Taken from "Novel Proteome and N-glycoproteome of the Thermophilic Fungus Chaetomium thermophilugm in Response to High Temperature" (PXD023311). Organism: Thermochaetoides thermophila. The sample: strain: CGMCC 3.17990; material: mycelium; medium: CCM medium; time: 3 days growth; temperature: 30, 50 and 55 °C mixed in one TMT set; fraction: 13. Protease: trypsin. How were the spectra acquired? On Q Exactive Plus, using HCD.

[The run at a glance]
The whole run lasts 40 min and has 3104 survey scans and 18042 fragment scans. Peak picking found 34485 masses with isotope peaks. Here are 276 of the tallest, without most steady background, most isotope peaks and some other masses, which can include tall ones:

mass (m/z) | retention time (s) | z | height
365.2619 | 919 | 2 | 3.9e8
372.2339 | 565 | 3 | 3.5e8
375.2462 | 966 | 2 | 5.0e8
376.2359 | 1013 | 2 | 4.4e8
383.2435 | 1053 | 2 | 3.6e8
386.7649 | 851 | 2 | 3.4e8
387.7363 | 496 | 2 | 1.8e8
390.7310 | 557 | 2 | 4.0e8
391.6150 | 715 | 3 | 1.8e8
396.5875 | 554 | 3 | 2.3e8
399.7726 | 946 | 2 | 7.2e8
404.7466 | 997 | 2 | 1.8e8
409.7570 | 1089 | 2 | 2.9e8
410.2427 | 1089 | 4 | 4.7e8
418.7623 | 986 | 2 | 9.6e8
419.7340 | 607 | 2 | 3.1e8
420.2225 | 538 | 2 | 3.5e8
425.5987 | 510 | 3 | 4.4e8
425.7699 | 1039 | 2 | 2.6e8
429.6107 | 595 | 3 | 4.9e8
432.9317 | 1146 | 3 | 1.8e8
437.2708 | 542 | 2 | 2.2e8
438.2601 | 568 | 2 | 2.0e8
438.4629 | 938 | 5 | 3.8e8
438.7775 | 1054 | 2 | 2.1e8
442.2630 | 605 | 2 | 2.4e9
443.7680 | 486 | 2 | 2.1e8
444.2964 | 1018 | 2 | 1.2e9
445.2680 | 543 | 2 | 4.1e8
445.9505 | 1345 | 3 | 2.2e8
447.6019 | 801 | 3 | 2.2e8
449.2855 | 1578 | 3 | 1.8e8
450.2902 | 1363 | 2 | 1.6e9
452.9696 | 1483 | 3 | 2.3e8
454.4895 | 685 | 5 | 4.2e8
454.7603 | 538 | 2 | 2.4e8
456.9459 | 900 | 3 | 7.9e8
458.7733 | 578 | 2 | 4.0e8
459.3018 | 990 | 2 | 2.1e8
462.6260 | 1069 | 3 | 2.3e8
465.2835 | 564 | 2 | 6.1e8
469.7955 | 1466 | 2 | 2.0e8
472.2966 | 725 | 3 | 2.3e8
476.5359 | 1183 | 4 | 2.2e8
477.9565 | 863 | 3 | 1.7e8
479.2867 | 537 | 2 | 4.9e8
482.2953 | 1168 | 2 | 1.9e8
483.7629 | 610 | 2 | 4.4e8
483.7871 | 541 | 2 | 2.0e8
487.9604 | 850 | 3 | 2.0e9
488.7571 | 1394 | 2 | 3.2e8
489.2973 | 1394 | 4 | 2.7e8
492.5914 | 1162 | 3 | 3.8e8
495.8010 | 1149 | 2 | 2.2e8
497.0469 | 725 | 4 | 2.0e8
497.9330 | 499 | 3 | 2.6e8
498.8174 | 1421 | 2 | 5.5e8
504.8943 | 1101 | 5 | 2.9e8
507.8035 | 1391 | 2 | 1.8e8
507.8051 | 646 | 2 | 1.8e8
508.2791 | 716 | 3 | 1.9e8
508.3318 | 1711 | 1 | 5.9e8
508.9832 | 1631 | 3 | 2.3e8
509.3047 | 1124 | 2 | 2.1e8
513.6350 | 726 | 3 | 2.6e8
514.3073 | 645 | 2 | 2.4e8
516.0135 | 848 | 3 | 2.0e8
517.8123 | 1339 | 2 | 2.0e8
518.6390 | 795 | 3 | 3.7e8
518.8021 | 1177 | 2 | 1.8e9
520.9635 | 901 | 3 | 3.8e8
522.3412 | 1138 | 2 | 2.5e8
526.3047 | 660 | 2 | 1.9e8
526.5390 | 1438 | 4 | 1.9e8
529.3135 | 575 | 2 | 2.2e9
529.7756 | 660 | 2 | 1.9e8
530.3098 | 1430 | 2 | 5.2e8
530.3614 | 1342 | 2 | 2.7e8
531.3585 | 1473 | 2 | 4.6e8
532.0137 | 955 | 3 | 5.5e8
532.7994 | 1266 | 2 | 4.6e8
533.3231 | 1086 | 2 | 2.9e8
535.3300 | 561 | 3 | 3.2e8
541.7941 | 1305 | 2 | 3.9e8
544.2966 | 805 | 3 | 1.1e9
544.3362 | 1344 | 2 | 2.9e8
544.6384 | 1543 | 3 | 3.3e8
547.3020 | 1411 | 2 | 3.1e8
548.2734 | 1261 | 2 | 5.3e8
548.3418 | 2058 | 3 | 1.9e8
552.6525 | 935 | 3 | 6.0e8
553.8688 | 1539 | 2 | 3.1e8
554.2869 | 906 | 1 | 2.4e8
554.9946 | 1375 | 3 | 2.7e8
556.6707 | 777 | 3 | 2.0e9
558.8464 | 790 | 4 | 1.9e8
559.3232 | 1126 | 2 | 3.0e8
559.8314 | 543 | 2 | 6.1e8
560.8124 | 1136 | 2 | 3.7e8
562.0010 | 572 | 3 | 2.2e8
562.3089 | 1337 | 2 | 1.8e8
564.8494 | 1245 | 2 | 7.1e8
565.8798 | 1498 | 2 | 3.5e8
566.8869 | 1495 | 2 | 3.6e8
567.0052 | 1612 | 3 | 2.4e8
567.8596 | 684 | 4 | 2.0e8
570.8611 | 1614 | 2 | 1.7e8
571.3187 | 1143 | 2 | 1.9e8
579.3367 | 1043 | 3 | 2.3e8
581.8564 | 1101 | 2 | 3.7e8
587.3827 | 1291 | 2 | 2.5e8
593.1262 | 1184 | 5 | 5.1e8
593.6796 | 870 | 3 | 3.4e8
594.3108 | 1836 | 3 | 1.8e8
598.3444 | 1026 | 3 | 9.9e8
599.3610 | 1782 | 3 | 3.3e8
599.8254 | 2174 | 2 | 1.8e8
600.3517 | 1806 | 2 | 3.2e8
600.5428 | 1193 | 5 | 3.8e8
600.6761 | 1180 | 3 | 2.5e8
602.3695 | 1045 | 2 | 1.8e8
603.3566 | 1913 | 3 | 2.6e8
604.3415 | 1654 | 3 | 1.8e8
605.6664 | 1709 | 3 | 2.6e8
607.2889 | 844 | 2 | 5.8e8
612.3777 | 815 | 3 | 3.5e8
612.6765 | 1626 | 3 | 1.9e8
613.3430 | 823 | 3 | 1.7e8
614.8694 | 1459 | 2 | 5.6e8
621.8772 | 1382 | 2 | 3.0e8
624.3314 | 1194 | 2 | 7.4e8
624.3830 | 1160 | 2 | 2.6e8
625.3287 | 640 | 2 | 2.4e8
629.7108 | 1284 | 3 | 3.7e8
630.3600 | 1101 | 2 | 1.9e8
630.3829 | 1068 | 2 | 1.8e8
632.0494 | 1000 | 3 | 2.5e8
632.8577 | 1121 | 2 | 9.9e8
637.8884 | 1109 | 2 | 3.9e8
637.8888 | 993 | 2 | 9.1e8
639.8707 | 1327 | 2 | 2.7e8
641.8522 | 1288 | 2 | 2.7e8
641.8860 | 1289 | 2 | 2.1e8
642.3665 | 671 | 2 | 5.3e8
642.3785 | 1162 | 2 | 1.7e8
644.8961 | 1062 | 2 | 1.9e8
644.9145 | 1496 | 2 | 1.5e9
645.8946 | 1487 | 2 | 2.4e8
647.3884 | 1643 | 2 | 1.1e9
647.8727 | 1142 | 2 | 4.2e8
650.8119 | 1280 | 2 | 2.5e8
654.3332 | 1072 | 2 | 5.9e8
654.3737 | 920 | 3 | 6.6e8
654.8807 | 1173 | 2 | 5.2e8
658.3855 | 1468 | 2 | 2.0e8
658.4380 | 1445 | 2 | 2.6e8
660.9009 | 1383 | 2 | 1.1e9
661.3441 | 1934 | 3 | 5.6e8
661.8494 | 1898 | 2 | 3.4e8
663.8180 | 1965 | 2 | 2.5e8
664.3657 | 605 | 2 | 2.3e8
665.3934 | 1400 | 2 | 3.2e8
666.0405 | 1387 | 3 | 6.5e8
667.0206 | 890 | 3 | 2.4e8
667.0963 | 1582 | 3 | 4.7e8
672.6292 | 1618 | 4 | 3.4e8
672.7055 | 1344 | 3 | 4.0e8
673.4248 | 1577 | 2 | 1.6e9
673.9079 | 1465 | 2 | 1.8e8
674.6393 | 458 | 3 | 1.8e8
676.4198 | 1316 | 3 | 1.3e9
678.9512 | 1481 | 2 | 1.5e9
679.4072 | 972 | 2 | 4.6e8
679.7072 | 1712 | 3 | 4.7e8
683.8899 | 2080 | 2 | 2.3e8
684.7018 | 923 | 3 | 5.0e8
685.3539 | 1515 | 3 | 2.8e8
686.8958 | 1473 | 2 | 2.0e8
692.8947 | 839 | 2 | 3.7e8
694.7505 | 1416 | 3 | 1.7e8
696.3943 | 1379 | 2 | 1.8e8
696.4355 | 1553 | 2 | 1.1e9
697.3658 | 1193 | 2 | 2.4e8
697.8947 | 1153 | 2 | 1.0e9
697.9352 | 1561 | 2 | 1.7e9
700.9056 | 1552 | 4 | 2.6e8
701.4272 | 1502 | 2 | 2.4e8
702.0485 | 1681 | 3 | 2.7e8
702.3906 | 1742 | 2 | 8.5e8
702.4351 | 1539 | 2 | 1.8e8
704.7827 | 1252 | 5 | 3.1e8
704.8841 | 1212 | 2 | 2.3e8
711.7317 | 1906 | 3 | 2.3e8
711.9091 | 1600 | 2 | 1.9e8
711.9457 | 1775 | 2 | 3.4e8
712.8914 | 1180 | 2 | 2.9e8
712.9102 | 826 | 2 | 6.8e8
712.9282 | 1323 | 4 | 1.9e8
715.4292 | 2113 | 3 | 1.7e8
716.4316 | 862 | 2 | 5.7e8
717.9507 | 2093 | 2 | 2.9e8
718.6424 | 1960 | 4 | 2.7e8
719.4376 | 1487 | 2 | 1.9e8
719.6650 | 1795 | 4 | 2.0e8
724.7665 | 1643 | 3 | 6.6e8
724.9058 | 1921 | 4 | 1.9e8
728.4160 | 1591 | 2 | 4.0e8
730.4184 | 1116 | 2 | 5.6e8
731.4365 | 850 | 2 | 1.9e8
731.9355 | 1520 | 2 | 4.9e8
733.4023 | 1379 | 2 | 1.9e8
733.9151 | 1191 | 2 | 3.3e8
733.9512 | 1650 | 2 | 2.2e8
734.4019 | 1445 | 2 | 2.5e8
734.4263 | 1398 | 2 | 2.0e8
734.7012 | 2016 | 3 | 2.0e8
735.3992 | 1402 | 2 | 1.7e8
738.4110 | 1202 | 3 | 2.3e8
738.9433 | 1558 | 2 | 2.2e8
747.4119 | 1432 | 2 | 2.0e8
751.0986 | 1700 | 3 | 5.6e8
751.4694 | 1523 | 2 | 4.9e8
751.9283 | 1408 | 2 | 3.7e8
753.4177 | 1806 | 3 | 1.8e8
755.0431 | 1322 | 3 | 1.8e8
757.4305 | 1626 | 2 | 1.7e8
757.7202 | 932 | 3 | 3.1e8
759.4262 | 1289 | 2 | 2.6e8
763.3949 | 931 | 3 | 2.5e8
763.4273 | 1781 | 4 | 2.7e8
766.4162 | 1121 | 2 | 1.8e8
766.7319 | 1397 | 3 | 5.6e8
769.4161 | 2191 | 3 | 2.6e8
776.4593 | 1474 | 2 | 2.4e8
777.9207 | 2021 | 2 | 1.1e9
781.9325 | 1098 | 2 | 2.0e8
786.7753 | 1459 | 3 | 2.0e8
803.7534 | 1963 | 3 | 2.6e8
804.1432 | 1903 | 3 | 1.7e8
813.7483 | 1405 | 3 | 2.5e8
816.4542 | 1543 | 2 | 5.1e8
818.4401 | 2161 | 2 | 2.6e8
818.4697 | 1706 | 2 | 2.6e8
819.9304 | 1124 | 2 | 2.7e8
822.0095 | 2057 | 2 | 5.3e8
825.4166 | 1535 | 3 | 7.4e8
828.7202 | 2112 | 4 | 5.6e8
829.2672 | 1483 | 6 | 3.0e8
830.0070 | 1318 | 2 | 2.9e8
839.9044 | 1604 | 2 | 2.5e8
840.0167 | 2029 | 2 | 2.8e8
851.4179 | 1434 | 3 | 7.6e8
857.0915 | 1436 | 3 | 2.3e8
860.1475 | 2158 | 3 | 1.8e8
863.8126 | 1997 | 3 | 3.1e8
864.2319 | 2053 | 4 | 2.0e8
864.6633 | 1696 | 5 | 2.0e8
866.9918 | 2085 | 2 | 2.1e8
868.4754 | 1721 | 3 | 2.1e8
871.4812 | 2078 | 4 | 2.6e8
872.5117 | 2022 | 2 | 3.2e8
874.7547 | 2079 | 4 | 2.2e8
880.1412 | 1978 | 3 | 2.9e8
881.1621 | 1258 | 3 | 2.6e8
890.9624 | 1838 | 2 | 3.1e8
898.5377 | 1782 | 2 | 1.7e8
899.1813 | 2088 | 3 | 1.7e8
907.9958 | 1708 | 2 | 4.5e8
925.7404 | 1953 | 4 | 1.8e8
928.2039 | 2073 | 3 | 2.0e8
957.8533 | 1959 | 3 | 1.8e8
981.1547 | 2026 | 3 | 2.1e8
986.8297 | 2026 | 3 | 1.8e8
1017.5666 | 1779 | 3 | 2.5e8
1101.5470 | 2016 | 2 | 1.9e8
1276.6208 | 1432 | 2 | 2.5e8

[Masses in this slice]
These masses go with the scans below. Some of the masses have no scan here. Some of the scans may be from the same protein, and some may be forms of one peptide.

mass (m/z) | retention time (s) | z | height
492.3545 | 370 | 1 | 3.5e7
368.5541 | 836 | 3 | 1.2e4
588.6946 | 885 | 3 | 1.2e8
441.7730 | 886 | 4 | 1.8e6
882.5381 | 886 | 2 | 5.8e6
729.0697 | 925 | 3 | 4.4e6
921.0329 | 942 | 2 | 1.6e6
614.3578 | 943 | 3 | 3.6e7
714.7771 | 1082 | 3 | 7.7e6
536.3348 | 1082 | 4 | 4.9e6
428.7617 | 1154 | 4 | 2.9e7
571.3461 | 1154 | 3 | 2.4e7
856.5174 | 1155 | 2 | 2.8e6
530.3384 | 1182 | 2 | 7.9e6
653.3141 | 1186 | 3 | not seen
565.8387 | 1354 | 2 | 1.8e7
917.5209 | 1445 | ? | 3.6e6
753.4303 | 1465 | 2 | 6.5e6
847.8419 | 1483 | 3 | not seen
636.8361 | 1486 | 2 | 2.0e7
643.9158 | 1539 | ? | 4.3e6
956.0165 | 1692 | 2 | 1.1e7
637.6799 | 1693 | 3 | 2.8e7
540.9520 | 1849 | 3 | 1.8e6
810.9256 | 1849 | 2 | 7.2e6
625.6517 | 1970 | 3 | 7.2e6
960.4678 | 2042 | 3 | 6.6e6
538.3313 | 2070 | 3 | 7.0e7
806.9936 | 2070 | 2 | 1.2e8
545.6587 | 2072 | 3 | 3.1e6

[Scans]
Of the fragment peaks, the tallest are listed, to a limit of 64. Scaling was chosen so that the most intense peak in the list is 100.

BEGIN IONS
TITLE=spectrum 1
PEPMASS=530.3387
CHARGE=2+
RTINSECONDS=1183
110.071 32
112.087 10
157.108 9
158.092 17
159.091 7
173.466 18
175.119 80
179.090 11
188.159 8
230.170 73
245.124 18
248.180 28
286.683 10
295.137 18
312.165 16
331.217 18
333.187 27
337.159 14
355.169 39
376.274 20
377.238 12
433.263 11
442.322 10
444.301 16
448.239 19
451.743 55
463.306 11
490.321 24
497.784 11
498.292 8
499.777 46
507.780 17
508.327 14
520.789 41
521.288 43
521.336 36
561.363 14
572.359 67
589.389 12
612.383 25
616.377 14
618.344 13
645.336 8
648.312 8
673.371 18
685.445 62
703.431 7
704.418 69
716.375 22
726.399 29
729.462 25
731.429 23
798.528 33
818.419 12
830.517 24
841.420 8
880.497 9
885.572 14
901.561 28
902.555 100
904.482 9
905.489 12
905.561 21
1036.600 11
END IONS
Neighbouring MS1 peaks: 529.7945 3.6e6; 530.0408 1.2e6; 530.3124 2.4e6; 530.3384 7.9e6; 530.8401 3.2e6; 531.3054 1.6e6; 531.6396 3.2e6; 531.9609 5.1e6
Fragment matches:
immonium R-NH3	112.087
y1-H2O	157.108
y1-NH3	158.092
y1	175.119
tag ion	230.170
y2-NH3	245.124
b1	331.217
b2	444.301
precursor-H2O++	521.336
b3	572.359
y5	616.377
b4	685.445
y6	729.462
b5	798.528
Candidate peptides:
1. (tmt)-TIQILSR - 99%
Source protein: Putative heat shock protein (CTHT_0058070, G0SCQ6, Chaetomium thermophilum)

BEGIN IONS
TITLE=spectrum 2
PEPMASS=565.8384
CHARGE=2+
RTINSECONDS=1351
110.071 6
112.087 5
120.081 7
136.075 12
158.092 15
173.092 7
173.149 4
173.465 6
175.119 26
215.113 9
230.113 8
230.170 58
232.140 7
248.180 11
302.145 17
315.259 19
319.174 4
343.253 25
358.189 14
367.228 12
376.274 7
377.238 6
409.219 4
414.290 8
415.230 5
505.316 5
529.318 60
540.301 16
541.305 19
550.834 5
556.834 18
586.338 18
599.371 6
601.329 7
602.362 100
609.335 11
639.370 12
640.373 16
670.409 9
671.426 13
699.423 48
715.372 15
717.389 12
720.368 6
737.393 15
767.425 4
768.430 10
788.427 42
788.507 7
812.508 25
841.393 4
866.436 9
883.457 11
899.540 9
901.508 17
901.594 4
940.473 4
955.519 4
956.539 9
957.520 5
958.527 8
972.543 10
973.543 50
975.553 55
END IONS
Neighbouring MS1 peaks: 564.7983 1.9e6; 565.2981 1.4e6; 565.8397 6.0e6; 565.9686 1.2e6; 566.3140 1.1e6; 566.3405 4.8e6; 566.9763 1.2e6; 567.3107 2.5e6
Fragment matches:
immonium R-NH3	112.087
y1-NH3	158.092
y1	175.119
y2-NH3	215.113
tag ion	230.170
y2	232.140
y3-NH3	302.145
a1	315.259
y3	319.174
b1	343.253
b2	414.290
y4-NH3	415.230
b3	529.318
precursor-H2O++	556.834
b4	586.338
y6	602.362
a5	671.426
b5	699.423
y7	717.389
y8	788.427
b6	812.508
b7	899.540
Candidate peptides:
1. (tmt)-IADGLLSGR - 99%
Source protein: Ubiquitin carboxyl-terminal hydrolase (CTHT_0047410, G0S9W4, Chaetomium thermophilum)

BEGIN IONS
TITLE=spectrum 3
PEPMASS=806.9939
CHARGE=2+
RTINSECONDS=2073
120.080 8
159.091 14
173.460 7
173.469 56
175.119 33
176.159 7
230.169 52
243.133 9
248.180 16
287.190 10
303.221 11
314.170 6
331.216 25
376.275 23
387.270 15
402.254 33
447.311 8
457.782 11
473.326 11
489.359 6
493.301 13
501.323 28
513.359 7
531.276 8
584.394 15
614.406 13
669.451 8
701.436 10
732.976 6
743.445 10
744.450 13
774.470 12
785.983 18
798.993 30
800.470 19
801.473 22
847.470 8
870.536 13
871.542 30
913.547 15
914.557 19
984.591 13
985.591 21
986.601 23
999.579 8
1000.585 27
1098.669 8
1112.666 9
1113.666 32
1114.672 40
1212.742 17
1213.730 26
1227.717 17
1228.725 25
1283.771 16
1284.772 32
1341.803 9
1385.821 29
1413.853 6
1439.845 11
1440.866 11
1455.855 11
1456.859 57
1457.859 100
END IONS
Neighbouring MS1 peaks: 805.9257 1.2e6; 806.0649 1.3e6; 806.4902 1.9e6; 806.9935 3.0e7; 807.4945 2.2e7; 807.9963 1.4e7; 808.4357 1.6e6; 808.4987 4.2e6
Fragment matches:
y1	175.119
tag ion	230.169
a1	303.221
int ALE	314.170
b1	331.216
y3	387.270
b2	402.254
a3	473.326
b3	501.323
b4	614.406
b5	743.445
b6	800.470
y8	870.536
b7	913.547
b8	984.591
y9	999.579
y10	1112.666
Candidate peptides:
1. (tmt)-TAVIEGLALEIVR - 99%
Source protein: Putative heat shock protein (CTHT_0058070, G0SCQ6, Chaetomium thermophilum)

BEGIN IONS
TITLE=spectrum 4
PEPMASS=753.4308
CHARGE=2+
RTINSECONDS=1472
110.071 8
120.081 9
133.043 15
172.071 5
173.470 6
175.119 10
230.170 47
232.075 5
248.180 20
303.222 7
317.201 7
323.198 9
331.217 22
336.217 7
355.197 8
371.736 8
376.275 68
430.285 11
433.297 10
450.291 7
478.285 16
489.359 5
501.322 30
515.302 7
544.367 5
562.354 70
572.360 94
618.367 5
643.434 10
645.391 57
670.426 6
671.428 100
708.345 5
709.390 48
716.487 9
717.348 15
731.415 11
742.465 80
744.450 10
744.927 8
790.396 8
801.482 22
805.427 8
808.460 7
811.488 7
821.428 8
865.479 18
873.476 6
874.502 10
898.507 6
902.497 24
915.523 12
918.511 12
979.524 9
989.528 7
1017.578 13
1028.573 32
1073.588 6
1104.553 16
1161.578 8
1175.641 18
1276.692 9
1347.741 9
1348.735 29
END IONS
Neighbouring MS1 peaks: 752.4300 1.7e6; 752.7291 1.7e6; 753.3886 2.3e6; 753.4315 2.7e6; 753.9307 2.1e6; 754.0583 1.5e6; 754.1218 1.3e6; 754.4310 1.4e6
Fragment matches:
immonium F	120.081
y1	175.119
tag ion	230.170
a1	303.222
b1	331.217
a2	450.291
b2	478.285
b5	805.427
b6	918.511
b7	1017.578
y9	1028.573
y10	1175.641
Candidate peptides:
1. (tmt)-TFPETLVVNTR - 85%
2. another sequence or form - 15%
Source protein: Ubiquitin carboxyl-terminal hydrolase (CTHT_0047410, G0S9W4, Chaetomium thermophilum)

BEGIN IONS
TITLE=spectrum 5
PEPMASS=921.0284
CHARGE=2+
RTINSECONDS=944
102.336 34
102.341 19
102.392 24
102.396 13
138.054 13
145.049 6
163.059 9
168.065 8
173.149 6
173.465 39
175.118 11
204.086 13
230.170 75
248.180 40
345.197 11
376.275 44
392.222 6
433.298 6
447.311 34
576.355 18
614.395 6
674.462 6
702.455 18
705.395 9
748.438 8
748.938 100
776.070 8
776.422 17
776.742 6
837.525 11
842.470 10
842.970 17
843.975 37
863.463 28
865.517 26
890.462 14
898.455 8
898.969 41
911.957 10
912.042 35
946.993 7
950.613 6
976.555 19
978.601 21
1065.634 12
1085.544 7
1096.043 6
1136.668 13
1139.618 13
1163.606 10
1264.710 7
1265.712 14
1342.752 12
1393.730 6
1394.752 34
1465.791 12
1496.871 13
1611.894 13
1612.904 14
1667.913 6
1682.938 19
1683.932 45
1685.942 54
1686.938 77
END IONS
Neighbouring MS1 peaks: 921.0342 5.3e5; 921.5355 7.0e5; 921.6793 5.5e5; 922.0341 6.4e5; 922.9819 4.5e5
Fragment matches:
tag ion	230.170
b1	345.197
y1	376.275
y2	447.311
y3	576.355
a2	674.462
b2	702.455
y4	705.395
y9++	748.938
a3	837.525
y6	863.463
b3	865.517
y7	976.555
b4	978.601
b5	1065.634
b6	1136.668
y8	1139.618
b7	1265.712
b8	1394.752
b9	1465.791
y9	1496.871
Candidate peptides:
1. (tmt)-DK(tmt)YLSAEEAK(tmt) - 99%
Source protein: ATP-dependent Clp protease proteolytic subunit (CTHT_0068390, G0SH21, Chaetomium thermophilum)

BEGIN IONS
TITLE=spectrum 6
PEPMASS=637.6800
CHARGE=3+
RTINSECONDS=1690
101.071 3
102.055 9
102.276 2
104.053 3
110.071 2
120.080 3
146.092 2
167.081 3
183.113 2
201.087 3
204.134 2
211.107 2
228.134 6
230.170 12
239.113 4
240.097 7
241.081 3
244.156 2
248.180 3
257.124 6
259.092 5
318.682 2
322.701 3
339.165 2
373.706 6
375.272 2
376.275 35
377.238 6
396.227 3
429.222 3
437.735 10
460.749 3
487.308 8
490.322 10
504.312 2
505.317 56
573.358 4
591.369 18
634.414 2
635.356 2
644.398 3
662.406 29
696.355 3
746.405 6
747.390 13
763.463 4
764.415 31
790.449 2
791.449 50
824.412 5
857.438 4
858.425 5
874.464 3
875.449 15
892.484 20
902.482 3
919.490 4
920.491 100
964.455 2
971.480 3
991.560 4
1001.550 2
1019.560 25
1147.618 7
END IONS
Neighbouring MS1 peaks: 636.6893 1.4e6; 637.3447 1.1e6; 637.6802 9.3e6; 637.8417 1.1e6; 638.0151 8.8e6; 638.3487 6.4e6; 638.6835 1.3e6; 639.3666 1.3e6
Fragment matches:
immonium Q	101.071
immonium E	102.055
immonium M	104.053
immonium F	120.080
int AE	201.087
int VQ	228.134
tag ion	230.170
int EE-H2O	241.081
y2-H2O++	244.156
int QQ	257.124
int EE	259.092
y3++	318.682
y4-H2O++	373.706
y1	376.275
b1	377.238
y5-H2O++	437.735
y2-H2O	487.308
b2	490.322
y2	505.317
b3-H2O	573.358
b3	591.369
a4	634.414
b4-H2O	644.398
b4	662.406
y4-H2O	746.405
y4-NH3	747.390
y4	764.415
b5	791.449
y5-H2O	874.464
y5-NH3	875.449
b6-H2O	902.482
b6	920.491
a7	991.560
b7-H2O	1001.550
b7	1019.560
b8	1147.618
Candidate peptides:
1. (tmt)-FLTAEEVQQMEK(tmt) - 99%
Source protein: Transcriptional activator HAP2 (CTHT_0003560, G0RZN2, Chaetomium thermophilum)

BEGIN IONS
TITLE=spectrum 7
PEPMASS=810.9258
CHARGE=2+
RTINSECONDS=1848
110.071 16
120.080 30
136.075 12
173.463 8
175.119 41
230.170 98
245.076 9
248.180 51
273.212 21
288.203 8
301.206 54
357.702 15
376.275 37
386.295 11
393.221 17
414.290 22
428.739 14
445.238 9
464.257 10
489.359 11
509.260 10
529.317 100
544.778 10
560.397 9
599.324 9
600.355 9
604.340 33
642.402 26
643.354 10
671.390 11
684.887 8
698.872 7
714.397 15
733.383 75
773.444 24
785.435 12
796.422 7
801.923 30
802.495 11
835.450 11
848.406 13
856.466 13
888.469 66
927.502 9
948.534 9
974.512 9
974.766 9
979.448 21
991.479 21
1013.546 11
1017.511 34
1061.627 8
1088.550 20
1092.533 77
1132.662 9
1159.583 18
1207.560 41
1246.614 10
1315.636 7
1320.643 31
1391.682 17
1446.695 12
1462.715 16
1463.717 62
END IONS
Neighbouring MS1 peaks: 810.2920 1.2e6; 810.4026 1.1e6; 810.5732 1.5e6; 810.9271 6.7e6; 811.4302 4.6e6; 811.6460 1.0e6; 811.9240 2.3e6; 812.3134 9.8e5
Fragment matches:
y1	175.119
tag ion	230.170
int DE	245.076
a1	273.212
y2	288.203
b1	301.206
a2	386.295
b2	414.290
y4-NH3	445.238
b3	529.317
y6	604.340
b4	642.402
y7	733.383
b5	773.444
precursor-H2O++	801.923
y8	848.406
b6	888.469
y9	979.448
b7	1017.511
b8	1088.550
y10	1092.533
b9	1159.583
y11	1207.560
b10	1246.614
b11-H2O	1315.636
y12	1320.643
Candidate peptides:
1. (tmt)-AIDLMDEAASSLR - 99%
Source protein: Putative heat shock protein (CTHT_0058070, G0SCQ6, Chaetomium thermophilum)

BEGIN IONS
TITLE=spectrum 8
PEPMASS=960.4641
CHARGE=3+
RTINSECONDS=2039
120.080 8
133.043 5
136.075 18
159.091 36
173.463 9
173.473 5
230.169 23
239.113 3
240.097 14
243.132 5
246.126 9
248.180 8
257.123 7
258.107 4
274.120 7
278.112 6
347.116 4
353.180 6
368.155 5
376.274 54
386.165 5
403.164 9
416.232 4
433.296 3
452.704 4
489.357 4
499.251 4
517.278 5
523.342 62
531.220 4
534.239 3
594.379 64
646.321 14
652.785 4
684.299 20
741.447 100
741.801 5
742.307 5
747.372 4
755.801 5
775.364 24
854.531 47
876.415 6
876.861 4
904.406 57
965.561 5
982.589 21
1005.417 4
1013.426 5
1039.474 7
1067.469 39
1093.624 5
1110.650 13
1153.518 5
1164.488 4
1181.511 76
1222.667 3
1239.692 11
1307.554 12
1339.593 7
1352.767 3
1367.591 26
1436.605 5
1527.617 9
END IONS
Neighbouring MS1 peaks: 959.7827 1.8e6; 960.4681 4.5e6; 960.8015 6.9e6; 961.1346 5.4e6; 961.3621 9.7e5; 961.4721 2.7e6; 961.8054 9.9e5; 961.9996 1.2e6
Fragment matches:
immonium F	120.080
immonium C(cam)	133.043
immonium Y	136.075
immonium W	159.091
tag ion	230.169
int EQ-H2O	240.097
int LE	243.132
int C(cam)L-CO	246.126
int QQ	257.123
int EQ	258.107
int C(cam)L	274.120
int YN	278.112
int WC(cam)	347.116
int EQQ-H2O	368.155
y1	376.274
int EQQ	386.165
int C(cam)LE	403.164
b2	416.232
int LEQQ	499.251
b3	517.278
y2	523.342
int C(cam)LEQ	531.220
y3	594.379
b4	646.321
y4	741.447
a5	747.372
b5	775.364
y5	854.531
a6	876.415
b6	904.406
y6-NH3	965.561
y6	982.589
a7	1039.474
b7	1067.469
y7-NH3	1093.624
y7	1110.650
a8	1153.518
b8-NH3	1164.488
b8	1181.511
y8-NH3	1222.667
y8	1239.692
a9	1339.593
y9	1352.767
b9	1367.591
b10	1527.617
Candidate peptides:
1. (tmt)-GETEEEYNWC(cam)LEQQLFAFK(tmt) - 99%
Source protein: Adenosylhomocysteinase (CTHT_0031560, G0S4M7, Chaetomium thermophilum)

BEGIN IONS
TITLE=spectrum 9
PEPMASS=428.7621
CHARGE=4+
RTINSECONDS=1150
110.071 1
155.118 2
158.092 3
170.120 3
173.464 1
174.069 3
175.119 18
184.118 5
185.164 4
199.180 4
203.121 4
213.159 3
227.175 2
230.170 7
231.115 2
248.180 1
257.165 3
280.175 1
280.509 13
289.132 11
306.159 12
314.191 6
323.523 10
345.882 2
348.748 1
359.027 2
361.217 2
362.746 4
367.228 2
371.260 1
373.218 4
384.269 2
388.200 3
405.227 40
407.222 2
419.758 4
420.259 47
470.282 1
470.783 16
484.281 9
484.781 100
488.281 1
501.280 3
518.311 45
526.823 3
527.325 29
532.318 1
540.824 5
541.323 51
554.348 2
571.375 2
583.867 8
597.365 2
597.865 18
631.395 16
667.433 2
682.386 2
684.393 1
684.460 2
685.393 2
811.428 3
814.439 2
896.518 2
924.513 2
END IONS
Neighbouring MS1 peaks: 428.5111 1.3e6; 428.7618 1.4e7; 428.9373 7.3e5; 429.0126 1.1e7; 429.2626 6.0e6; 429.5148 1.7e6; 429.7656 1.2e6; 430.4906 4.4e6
Fragment matches:
immonium H	110.071
y1-NH3	158.092
y1	175.119
b1++	184.118
int IV-CO	185.164
int LL-CO	199.180
int VM-CO	203.121
int IV	213.159
int LL	227.175
tag ion	230.170
int VM	231.115
b3+++	280.509
y2-NH3	289.132
y2	306.159
b4+++	323.523
b5+++	361.217
b2++	362.746
b1	367.228
y3-NH3	388.200
y3	405.227
b3++	420.259
b4++	484.781
y4-NH3	501.280
y4	518.311
b5-H2O++	532.318
b5++	541.323
b6++	597.865
y5	631.395
Candidate peptides:
1. (tmt)-HK(tmt)DELLIVMR - 99%
Source protein: Phospho-2-dehydro-3-deoxyheptonate aldolase (CTHT_0059500, G0SES1, Chaetomium thermophilum)

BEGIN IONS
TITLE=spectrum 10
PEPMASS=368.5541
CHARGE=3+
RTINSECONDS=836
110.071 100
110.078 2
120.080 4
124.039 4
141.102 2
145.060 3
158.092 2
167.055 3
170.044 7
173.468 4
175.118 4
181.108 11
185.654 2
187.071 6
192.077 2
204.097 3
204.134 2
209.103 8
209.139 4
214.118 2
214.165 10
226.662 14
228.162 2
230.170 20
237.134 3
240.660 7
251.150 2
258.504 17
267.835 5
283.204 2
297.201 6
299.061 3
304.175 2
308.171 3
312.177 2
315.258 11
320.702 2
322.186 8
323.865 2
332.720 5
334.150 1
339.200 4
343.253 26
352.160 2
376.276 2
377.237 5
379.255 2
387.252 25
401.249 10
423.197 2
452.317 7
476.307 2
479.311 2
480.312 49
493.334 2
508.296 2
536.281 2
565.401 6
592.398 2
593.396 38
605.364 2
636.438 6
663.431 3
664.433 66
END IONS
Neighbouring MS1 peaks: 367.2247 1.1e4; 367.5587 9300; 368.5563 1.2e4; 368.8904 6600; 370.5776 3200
Fragment matches:
immonium H	110.071
int AH-CO	181.108
y2-NH3	187.071
y2	204.097
int AH	209.103
int HV-CO	209.139
int VN	214.118
tag ion	230.170
int HV	237.134
b2++	240.660
int HL	251.150
b3++	297.201
int AHV	308.171
a1	315.258
int HLA	322.186
b4++	332.720
b1	343.253
b5++	401.249
y4-NH3	423.197
a2	452.317
b2	480.312
a3	565.401
b3	593.396
a4	636.438
b4	664.433
Candidate peptides:
1. (tmt)-LHLAHVNA - 95%
Source protein: Adenosylhomocysteinase (CTHT_0031560, G0S4M7, Chaetomium thermophilum)

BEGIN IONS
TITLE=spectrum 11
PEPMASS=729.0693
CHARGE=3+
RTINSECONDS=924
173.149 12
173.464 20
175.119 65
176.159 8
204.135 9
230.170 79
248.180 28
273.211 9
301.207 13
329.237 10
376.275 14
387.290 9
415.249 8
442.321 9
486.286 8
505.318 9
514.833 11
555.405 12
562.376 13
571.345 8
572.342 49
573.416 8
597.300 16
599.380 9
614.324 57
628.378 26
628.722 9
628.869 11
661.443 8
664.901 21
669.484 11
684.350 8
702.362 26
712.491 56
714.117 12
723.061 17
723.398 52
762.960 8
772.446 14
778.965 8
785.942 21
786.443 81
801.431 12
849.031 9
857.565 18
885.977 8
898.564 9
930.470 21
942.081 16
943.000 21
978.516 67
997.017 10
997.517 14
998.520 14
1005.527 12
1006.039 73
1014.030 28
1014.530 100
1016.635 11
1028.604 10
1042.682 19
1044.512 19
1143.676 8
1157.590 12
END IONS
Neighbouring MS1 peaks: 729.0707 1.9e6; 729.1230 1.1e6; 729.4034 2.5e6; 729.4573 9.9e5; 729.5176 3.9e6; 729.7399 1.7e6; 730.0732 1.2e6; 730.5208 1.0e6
Fragment matches: none made
Candidate peptides: no confident match

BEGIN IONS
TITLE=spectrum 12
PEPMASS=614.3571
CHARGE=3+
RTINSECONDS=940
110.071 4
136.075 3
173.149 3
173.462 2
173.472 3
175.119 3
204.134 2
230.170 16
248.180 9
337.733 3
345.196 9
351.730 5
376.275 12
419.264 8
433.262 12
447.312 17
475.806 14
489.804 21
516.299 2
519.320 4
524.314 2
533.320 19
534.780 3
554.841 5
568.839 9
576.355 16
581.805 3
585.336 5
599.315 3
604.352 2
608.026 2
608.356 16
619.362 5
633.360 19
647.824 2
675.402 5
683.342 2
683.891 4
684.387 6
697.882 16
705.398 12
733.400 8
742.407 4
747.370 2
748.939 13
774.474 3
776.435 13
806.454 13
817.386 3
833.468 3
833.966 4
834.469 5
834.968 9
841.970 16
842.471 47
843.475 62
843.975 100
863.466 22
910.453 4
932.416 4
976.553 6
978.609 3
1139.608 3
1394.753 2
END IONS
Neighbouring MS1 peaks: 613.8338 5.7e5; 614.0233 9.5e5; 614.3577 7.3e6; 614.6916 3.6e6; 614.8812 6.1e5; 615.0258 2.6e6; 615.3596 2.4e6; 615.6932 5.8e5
The same neutral mass as scan 5, in a different charge state and at about the same time. The peaks in common include scan 5's y1, y2, y3, y4, y6, y7, y8 and y9++.
Fragment matches:
immonium Y	136.075
tag ion	230.170
b1	345.196
b2++	351.730
y1	376.275
b3++	433.262
y2	447.312
b4++	489.804
b5-H2O++	524.314
b5++	533.320
b6++	568.839
y3	576.355
precursor-H2O+++	608.356
b7++	633.360
b8++	697.882
y4	705.398
b9++	733.400
y9++	748.939
y5	776.435
y6	863.466
y7	976.553
b4	978.609
y8	1139.608
b8	1394.753
Candidate peptides:
1. (tmt)-DK(tmt)YLSAEEAK(tmt) - 99%
Source protein: ATP-dependent Clp protease proteolytic subunit (CTHT_0068390, G0SH21, Chaetomium thermophilum)

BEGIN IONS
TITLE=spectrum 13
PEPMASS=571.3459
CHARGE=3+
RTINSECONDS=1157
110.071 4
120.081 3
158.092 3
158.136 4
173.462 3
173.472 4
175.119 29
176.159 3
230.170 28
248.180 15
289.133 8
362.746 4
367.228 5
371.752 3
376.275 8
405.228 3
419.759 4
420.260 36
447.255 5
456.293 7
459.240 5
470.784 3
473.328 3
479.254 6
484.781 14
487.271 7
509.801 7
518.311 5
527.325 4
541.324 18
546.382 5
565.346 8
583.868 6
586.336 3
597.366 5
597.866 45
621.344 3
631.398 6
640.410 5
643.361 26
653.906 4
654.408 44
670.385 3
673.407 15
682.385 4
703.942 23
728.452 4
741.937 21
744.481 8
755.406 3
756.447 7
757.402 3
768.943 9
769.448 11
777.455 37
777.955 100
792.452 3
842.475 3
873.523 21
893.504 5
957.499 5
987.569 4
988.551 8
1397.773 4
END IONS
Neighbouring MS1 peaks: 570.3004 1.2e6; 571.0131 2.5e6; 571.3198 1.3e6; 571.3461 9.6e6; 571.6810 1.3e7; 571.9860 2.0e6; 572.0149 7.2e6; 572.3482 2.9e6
Same neutral mass as scan 9, in a different charge state and at about the same time. The peaks in common include that scan's b3++, b4++, b5++, b6++, y1, y3, y4 and y5.
Fragment matches:
immonium H	110.071
y1-NH3	158.092
y1	175.119
tag ion	230.170
y2-NH3	289.133
b2++	362.746
b1	367.228
y3	405.228
b3++	420.260
b4++	484.781
y4	518.311
b5++	541.324
precursor-H2O+++	565.346
b6++	597.866
y5	631.398
b7++	654.408
y9++	673.407
b8++	703.942
y6	744.481
y7	873.523
y8	988.551
Candidate peptides:
1. (tmt)-HK(tmt)DELLIVMR - 99%
Source protein: Phospho-2-dehydro-3-deoxyheptonate aldolase (CTHT_0059500, G0SES1, Chaetomium thermophilum)

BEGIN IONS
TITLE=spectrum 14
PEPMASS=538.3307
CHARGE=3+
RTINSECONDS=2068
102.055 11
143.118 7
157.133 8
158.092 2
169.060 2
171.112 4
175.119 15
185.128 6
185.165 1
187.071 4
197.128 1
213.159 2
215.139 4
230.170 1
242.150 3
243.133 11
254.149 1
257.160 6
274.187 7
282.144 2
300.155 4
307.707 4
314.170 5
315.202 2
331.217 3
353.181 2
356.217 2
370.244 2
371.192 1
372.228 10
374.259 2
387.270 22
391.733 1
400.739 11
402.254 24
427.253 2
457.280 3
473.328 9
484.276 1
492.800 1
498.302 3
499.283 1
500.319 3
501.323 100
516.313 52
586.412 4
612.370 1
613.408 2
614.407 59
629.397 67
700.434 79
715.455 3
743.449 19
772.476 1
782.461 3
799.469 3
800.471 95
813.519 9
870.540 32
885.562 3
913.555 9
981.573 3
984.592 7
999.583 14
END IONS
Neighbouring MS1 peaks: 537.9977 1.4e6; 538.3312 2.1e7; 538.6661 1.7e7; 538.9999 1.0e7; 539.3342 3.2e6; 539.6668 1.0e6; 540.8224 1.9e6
Same neutral mass as scan 3, at another charge and at about the same time. The peaks in common include that scan's b5, b6, b7, b8, y1, y3, y8 and y9.
Fragment matches:
immonium E	102.055
int AV-CO	143.118
int LA-CO	157.133
y1-NH3	158.092
int EG-H2O	169.060
int AV	171.112
y1	175.119
int LA	185.128
int VI-CO	185.165
int EG	187.071
int VI	213.159
int IE-CO	215.139
tag ion	230.170
int GLA	242.150
int IE	243.133
y2-NH3	257.160
y2	274.187
int IEG-H2O	282.144
int IEG	300.155
int ALE	314.170
y5++	315.202
b1	331.217
int LEI	356.217
y3-NH3	370.244
int EGLA	371.192
a2	374.259
y3	387.270
b2	402.254
int LALE	427.253
a3	473.328
y4-H2O	498.302
y4-NH3	499.283
b3	501.323
y4	516.313
a4	586.412
y5-NH3	612.370
b4	614.407
y5	629.397
y6	700.434
a5	715.455
b5	743.449
a6	772.476
b6-H2O	782.461
b6	800.471
y7	813.519
y8	870.540
a7	885.562
b7	913.555
y9-H2O	981.573
b8	984.592
y9	999.583
Candidate peptides:
1. (tmt)-TAVIEGLALEIVR - 99%
Source protein: Putative heat shock protein (CTHT_0058070, G0SCQ6, Chaetomium thermophilum)

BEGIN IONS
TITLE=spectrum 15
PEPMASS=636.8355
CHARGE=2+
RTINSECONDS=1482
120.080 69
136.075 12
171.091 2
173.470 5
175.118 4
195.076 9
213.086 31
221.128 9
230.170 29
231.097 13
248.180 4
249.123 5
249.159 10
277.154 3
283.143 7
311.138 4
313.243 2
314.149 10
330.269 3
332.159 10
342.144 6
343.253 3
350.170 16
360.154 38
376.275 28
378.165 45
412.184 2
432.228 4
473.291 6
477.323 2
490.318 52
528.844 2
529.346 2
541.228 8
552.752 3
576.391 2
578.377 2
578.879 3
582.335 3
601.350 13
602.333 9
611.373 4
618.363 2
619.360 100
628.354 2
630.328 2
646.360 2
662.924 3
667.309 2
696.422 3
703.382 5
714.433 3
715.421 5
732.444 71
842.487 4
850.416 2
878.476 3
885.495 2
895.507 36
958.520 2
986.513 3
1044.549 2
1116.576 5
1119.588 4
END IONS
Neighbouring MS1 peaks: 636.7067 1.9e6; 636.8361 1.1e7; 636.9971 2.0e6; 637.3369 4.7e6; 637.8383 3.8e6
Fragment matches:
immonium F	120.080
immonium Y	136.075
b2-H2O	213.086
int TF-CO	221.128
tag ion	230.170
b2	231.097
int TF	249.123
int YI-CO	249.159
int YI	277.154
int FY-CO	283.143
int FY	311.138
a3	350.170
b3-H2O	360.154
y1	376.275
b3	378.165
int TFY	412.184
y2-NH3	473.291
y2	490.318
b4	541.228
y3-H2O	601.350
y3-NH3	602.333
y3	619.360
y4-H2O	714.433
y4-NH3	715.421
y4	732.444
y5-NH3	878.476
y5	895.507
Candidate peptides:
1. (ac)-STFYIENK(tmt) - 99%
Source protein: Phospho-2-dehydro-3-deoxyheptonate aldolase (CTHT_0059500, G0SES1, Chaetomium thermophilum)

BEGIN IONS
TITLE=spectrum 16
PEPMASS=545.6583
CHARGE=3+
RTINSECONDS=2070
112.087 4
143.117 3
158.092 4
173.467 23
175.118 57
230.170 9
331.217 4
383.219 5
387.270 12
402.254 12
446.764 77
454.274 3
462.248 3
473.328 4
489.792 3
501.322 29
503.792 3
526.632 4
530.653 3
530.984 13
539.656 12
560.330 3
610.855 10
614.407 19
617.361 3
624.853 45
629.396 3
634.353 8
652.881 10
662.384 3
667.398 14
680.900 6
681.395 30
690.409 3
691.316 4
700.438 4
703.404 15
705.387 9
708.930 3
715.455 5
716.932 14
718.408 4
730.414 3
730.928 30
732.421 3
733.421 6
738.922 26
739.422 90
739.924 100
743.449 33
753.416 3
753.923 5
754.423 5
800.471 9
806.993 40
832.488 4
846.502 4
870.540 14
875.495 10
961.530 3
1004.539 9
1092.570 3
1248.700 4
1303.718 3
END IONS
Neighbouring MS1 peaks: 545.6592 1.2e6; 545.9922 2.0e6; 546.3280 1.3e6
Fragment matches: none made
Candidate peptides: no peptide assigned

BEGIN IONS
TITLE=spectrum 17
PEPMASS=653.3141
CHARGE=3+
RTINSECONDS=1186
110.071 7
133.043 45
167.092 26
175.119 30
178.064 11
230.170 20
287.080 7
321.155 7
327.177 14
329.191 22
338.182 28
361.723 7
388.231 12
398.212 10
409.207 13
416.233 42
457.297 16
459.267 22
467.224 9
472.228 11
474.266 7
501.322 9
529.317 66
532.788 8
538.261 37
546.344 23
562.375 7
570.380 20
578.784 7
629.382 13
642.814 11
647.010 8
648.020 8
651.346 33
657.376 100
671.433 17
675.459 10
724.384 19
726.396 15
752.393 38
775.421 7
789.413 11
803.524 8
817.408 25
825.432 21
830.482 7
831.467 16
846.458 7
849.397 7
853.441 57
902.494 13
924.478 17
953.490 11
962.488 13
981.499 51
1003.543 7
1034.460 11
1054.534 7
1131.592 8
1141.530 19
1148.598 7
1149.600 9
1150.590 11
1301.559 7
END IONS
Fragment matches:
immonium C(cam)	133.043
y1	175.119
tag ion	230.170
y2-NH3	321.155
y2	338.182
b2	416.233
y3	467.224
a3	501.322
b3	529.317
y4	538.261
a4	629.382
y5	651.346
b4	657.376
y6	752.393
a5	789.413
b5	817.408
y7	853.441
y8	924.478
y9	981.499
b7	1034.460
y10	1141.530
y11	1301.559
Candidate peptides:
1. (tmt)-GELQC(cam)C(cam)GATTLAEYR - 99%
Source protein: Putative heat shock protein (CTHT_0058070, G0SCQ6, Chaetomium thermophilum)

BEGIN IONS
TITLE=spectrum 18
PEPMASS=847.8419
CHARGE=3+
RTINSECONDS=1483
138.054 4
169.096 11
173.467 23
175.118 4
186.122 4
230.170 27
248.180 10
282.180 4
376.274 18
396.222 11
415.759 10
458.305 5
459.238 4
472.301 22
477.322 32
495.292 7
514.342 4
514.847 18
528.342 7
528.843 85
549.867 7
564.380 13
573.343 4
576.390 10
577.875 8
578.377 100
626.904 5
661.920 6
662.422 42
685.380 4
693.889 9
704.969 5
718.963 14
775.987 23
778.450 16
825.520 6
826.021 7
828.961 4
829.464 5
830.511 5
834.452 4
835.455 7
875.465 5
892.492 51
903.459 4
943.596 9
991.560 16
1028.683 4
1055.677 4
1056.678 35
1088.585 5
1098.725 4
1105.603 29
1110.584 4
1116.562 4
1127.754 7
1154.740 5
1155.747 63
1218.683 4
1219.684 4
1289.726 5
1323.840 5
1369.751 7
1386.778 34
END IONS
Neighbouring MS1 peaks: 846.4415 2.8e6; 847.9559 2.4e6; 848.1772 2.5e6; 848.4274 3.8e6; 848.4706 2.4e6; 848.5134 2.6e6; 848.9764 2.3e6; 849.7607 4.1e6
Fragment matches:
int PA	169.096
tag ion	230.170
int PAI	282.180
y1	376.274
int PAIN	396.222
b3++	415.759
b4++	472.301
y2	477.322
int PAINV	495.292
b5++	528.843
y3	576.390
b6++	578.377
b7++	626.904
b8++	662.422
y11-NH3++	685.380
y11++	693.889
b9++	718.963
b10++	775.987
y5	778.450
b11++	825.520
b11++ isotope	826.021
b3	830.511
y6-NH3	875.465
y6	892.492
b4	943.596
y7	991.560
a5	1028.683
b5	1056.678
y8-NH3	1088.585
y8	1105.603
a6	1127.754
b6	1155.747
y9	1218.683
y9 isotope	1219.684
y10	1289.726
b8	1323.840
y11-NH3	1369.751
y11	1386.778
Candidate peptides:
1. (tmt)-K(tmt)GE(cam)LLVPAINVNDSVTK(tmt) - 75%
2. another sequence or form - 25%
Source protein: Adenosylhomocysteinase (CTHT_0031560, G0S4M7, Chaetomium thermophilum), if the peptide is right

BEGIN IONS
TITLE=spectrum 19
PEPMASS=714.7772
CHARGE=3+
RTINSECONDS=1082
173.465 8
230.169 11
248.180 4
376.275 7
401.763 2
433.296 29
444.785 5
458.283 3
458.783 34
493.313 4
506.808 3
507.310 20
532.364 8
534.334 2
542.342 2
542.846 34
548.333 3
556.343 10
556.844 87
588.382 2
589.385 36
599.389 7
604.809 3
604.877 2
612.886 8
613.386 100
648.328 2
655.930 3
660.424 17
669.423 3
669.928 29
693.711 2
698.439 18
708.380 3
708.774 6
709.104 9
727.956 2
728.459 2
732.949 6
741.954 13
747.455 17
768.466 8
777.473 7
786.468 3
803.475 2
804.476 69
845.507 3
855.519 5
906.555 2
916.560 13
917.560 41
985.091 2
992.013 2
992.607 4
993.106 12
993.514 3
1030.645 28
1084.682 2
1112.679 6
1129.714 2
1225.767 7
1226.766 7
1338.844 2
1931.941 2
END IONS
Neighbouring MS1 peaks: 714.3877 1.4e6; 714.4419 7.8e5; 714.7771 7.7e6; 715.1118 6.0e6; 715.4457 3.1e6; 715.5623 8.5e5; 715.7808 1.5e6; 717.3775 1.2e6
Fragment matches:
tag ion	230.169
y1	376.275
b3++	401.763
y2	433.296
b4++	458.783
b5++	507.310
y3	532.364
b6-NH3++	548.333
b6++	556.844
y4	589.385
b7-NH3++	604.877
b7++	613.386
y5	660.424
b8++	669.928
b9++	698.439
precursor-H2O+++	708.774
precursor-NH3+++	709.104
b10-H2O++	732.949
b10++	741.954
y6	747.455
b11-H2O++	768.466
b11++	777.473
y7-H2O	786.468
y7	804.476
b13++	855.519
y14++	906.555
b4	916.560
y8	917.560
y9	1030.645
a6	1084.682
b6	1112.679
y10	1129.714
b7	1225.767
y11	1226.766
b8	1338.844
Candidate peptides:
1. (tmt)-TK(tmt)NNPVLIGSAGVGK(tmt) - 99%
Source protein: Putative heat shock protein (CTHT_0058070, G0SCQ6, Chaetomium thermophilum)

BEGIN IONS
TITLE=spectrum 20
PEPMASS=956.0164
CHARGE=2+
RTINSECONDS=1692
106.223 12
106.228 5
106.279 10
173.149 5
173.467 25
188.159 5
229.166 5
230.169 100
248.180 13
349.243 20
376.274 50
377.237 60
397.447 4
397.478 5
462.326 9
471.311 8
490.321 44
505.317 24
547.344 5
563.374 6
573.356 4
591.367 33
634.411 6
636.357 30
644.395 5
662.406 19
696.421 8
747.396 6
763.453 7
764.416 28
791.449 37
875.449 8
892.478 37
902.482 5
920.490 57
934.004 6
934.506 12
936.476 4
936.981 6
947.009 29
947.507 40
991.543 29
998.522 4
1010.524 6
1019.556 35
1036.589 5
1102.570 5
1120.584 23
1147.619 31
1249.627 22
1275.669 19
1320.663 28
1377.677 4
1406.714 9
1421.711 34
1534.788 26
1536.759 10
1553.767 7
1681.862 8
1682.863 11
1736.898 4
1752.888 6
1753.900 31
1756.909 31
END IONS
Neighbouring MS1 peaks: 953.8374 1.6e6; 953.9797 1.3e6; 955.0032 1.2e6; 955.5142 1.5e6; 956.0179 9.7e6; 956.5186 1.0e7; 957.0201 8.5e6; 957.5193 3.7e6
The same neutral mass as scan 6, in a different charge state and at about the same time. Recurring here: scan 6's b4, b5, b6, b7, b8, y1, y2 and y4.
Fragment matches:
tag ion	230.169
a1	349.243
y1	376.274
b1	377.237
a2	462.326
b2	490.321
y2	505.317
a3	563.374
b3-H2O	573.356
b3	591.367
a4	634.411
y3	636.357
b4-H2O	644.395
b4	662.406
y4-NH3	747.396
a5	763.453
y4	764.416
b5	791.449
y5-NH3	875.449
y5	892.478
b6-H2O	902.482
b6	920.490
precursor-H2O++	947.009
precursor-NH3++	947.507
y6	991.543
b7	1019.556
y7-H2O	1102.570
y7	1120.584
b8	1147.619
y8	1249.627
b9	1275.669
y9	1320.663
b10	1406.714
y10	1421.711
y11	1534.788
Candidate peptides:
1. (tmt)-FLTAEEVQQMEK(tmt) - 99%
Source protein: Transcriptional activator HAP2 (CTHT_0003560, G0RZN2, Chaetomium thermophilum)

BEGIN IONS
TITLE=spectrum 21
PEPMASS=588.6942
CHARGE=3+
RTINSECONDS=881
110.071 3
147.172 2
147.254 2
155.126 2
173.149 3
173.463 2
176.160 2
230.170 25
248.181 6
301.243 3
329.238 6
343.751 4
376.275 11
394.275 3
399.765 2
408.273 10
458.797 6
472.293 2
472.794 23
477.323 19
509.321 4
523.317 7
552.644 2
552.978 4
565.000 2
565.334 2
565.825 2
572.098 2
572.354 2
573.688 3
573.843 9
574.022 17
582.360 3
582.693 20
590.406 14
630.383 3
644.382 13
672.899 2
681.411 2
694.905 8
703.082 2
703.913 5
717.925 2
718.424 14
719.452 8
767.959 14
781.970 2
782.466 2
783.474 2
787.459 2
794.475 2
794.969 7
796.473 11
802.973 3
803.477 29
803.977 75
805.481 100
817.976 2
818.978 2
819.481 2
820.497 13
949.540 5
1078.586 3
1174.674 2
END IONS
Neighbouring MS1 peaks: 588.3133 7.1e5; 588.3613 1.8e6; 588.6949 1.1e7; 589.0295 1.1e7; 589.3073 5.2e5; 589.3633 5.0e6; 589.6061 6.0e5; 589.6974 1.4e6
Fragment matches:
tag ion	230.170
a1	301.243
b1	329.238
b2++	343.751
y1	376.275
b3++	408.273
b4++	472.794
y2	477.323
b5++	523.317
precursor-H2O+++	582.693
y3	590.406
b7++	644.382
b8++	694.905
y8++	718.424
y4	719.452
y5-NH3	803.477
y5	820.497
y6	949.540
y7	1078.586
b6	1174.674
Candidate peptides:
1. (tmt)-VK(tmt)EETELTK(tmt) - 99%
Source protein: 26S proteasome regulatory subunit rpn11-like protein (CTHT_0055580, G0SC18, Chaetomium thermophilum)

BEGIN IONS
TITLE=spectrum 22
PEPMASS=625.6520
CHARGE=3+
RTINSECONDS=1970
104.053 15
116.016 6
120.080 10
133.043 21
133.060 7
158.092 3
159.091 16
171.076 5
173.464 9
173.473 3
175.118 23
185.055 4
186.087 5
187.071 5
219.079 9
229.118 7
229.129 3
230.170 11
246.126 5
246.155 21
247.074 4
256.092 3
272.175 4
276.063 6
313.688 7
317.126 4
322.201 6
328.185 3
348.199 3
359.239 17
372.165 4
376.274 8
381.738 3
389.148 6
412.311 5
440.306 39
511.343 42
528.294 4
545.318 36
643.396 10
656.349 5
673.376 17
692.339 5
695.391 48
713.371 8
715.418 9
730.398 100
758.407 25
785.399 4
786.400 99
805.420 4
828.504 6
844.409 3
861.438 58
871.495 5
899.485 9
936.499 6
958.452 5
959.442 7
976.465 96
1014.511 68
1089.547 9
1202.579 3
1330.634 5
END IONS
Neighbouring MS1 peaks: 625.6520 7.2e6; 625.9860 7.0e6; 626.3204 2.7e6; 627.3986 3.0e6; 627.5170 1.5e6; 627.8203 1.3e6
Fragment matches: none made
Candidate peptides: unidentified

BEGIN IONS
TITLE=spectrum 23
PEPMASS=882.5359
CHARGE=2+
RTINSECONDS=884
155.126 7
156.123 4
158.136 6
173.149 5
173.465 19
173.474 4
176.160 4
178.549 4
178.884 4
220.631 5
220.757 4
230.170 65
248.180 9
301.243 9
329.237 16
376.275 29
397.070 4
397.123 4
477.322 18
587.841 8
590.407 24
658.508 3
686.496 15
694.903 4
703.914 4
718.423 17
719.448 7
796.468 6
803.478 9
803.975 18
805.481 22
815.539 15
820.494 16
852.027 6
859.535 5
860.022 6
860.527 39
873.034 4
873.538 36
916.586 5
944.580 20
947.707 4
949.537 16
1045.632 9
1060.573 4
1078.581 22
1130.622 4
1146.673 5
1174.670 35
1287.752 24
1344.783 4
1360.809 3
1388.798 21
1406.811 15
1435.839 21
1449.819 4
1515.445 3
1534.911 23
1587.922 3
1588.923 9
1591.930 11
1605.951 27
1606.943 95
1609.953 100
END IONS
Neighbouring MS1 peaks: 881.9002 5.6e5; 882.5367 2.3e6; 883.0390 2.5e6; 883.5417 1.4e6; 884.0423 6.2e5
The same neutral mass as scan 21, in a different charge state and at about the same time. The peaks in common include scan 21's y1, y2, y3, y4, y5, y6, y7 and y8++.
Fragment matches:
tag ion	230.170
a1	301.243
b1	329.237
y1	376.275
y2	477.322
b6++	587.841
y3	590.407
b2	686.496
b8++	694.903
y8++	718.423
y4	719.448
b3	815.539
y5	820.494
precursor-H2O++	873.538
a4	916.586
b4	944.580
y6	949.537
b5	1045.632
y7-H2O	1060.573
y7	1078.581
a6	1146.673
b6	1174.670
b7	1287.752
a8	1360.809
b8	1388.798
y8	1435.839
Candidate peptides:
1. (tmt)-VK(tmt)EETELTK(tmt) - 99%
Source protein: 26S proteasome regulatory subunit rpn11-like protein (CTHT_0055580, G0SC18, Chaetomium thermophilum)

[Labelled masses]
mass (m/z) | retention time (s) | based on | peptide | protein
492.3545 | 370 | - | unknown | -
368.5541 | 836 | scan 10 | (tmt)-LHLAHVNA | Adenosylhomocysteinase (G0S4M7)
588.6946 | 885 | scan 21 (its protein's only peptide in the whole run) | (tmt)-VK(tmt)EETELTK(tmt) | 26S proteasome regulatory subunit rpn11-like protein (G0SC18) (rests on one peptide)
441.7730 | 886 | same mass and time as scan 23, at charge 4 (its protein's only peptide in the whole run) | (tmt)-VK(tmt)EETELTK(tmt) | 26S proteasome regulatory subunit rpn11-like protein (G0SC18) (rests on one peptide)
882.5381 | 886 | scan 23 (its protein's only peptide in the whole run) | (tmt)-VK(tmt)EETELTK(tmt) | 26S proteasome regulatory subunit rpn11-like protein (G0SC18) (rests on one peptide)
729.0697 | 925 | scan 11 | unknown | -
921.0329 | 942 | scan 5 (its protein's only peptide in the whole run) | (tmt)-DK(tmt)YLSAEEAK(tmt) | ATP-dependent Clp protease proteolytic subunit (G0SH21) (rests on one peptide)
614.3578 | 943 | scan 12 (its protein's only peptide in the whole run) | (tmt)-DK(tmt)YLSAEEAK(tmt) | ATP-dependent Clp protease proteolytic subunit (G0SH21) (rests on one peptide)
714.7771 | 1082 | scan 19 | (tmt)-TK(tmt)NNPVLIGSAGVGK(tmt) | Putative heat shock protein (G0SCQ6)
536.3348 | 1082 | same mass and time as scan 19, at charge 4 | (tmt)-TK(tmt)NNPVLIGSAGVGK(tmt) | Putative heat shock protein (G0SCQ6)
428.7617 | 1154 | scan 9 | (tmt)-HK(tmt)DELLIVMR | Phospho-2-dehydro-3-deoxyheptonate aldolase (G0SES1)
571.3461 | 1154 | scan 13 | (tmt)-HK(tmt)DELLIVMR | Phospho-2-dehydro-3-deoxyheptonate aldolase (G0SES1)
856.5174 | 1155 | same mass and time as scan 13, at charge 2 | (tmt)-HK(tmt)DELLIVMR | Phospho-2-dehydro-3-deoxyheptonate aldolase (G0SES1)
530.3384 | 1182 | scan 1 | (tmt)-TIQILSR | Putative heat shock protein (G0SCQ6)
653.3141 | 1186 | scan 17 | (tmt)-GELQC(cam)C(cam)GATTLAEYR | Putative heat shock protein (G0SCQ6)
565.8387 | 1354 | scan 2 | (tmt)-IADGLLSGR | Ubiquitin carboxyl-terminal hydrolase (G0S9W4)
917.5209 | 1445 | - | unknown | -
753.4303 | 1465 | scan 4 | (tmt)-TFPETLVVNTR | Ubiquitin carboxyl-terminal hydrolase (G0S9W4)
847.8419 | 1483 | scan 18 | (tmt)-K(tmt)GE(cam)LLVPAINVNDSVTK(tmt) (uncertain) | Adenosylhomocysteinase (G0S4M7), if the peptide is right
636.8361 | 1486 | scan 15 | (ac)-STFYIENK(tmt) | Phospho-2-dehydro-3-deoxyheptonate aldolase (G0SES1)
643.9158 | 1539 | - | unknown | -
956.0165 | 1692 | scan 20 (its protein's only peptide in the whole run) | (tmt)-FLTAEEVQQMEK(tmt) | Transcriptional activator HAP2 (G0RZN2) (rests on one peptide)
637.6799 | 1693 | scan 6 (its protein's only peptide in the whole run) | (tmt)-FLTAEEVQQMEK(tmt) | Transcriptional activator HAP2 (G0RZN2) (rests on one peptide)
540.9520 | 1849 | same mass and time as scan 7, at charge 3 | (tmt)-AIDLMDEAASSLR | Putative heat shock protein (G0SCQ6)
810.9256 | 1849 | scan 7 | (tmt)-AIDLMDEAASSLR | Putative heat shock protein (G0SCQ6)
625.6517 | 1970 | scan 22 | unknown | -
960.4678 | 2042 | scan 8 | (tmt)-GETEEEYNWC(cam)LEQQLFAFK(tmt) | Adenosylhomocysteinase (G0S4M7)
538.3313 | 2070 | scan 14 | (tmt)-TAVIEGLALEIVR | Putative heat shock protein (G0SCQ6)
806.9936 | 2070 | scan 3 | (tmt)-TAVIEGLALEIVR | Putative heat shock protein (G0SCQ6)
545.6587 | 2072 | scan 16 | unknown | -

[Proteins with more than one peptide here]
- Scans 1, 3, 7, 14, 17 and 19: 5 peptides of Putative heat shock protein (CTHT_0058070, G0SCQ6, Chaetomium thermophilum). These scans cover residues 112-118, 120-147, 228-242 and 311-323 of its 802 residues.
- Scans 2 and 4: 2 peptides of Ubiquitin carboxyl-terminal hydrolase (CTHT_0047410, G0S9W4, Chaetomium thermophilum). These scans cover residues 352-360 and 517-527 of its 774 residues.
- Scans 8 and 10: 2 peptides of Adenosylhomocysteinase (CTHT_0031560, G0S4M7, Chaetomium thermophilum). These scans cover residues 105-123 and 414-421 of its 449 residues. Scan 18 may belong here too.
- Scans 9, 13 and 15: 2 peptides of Phospho-2-dehydro-3-deoxyheptonate aldolase (CTHT_0059500, G0SES1, Chaetomium thermophilum). These scans cover residues 2-9 and 97-106 of its 376 residues.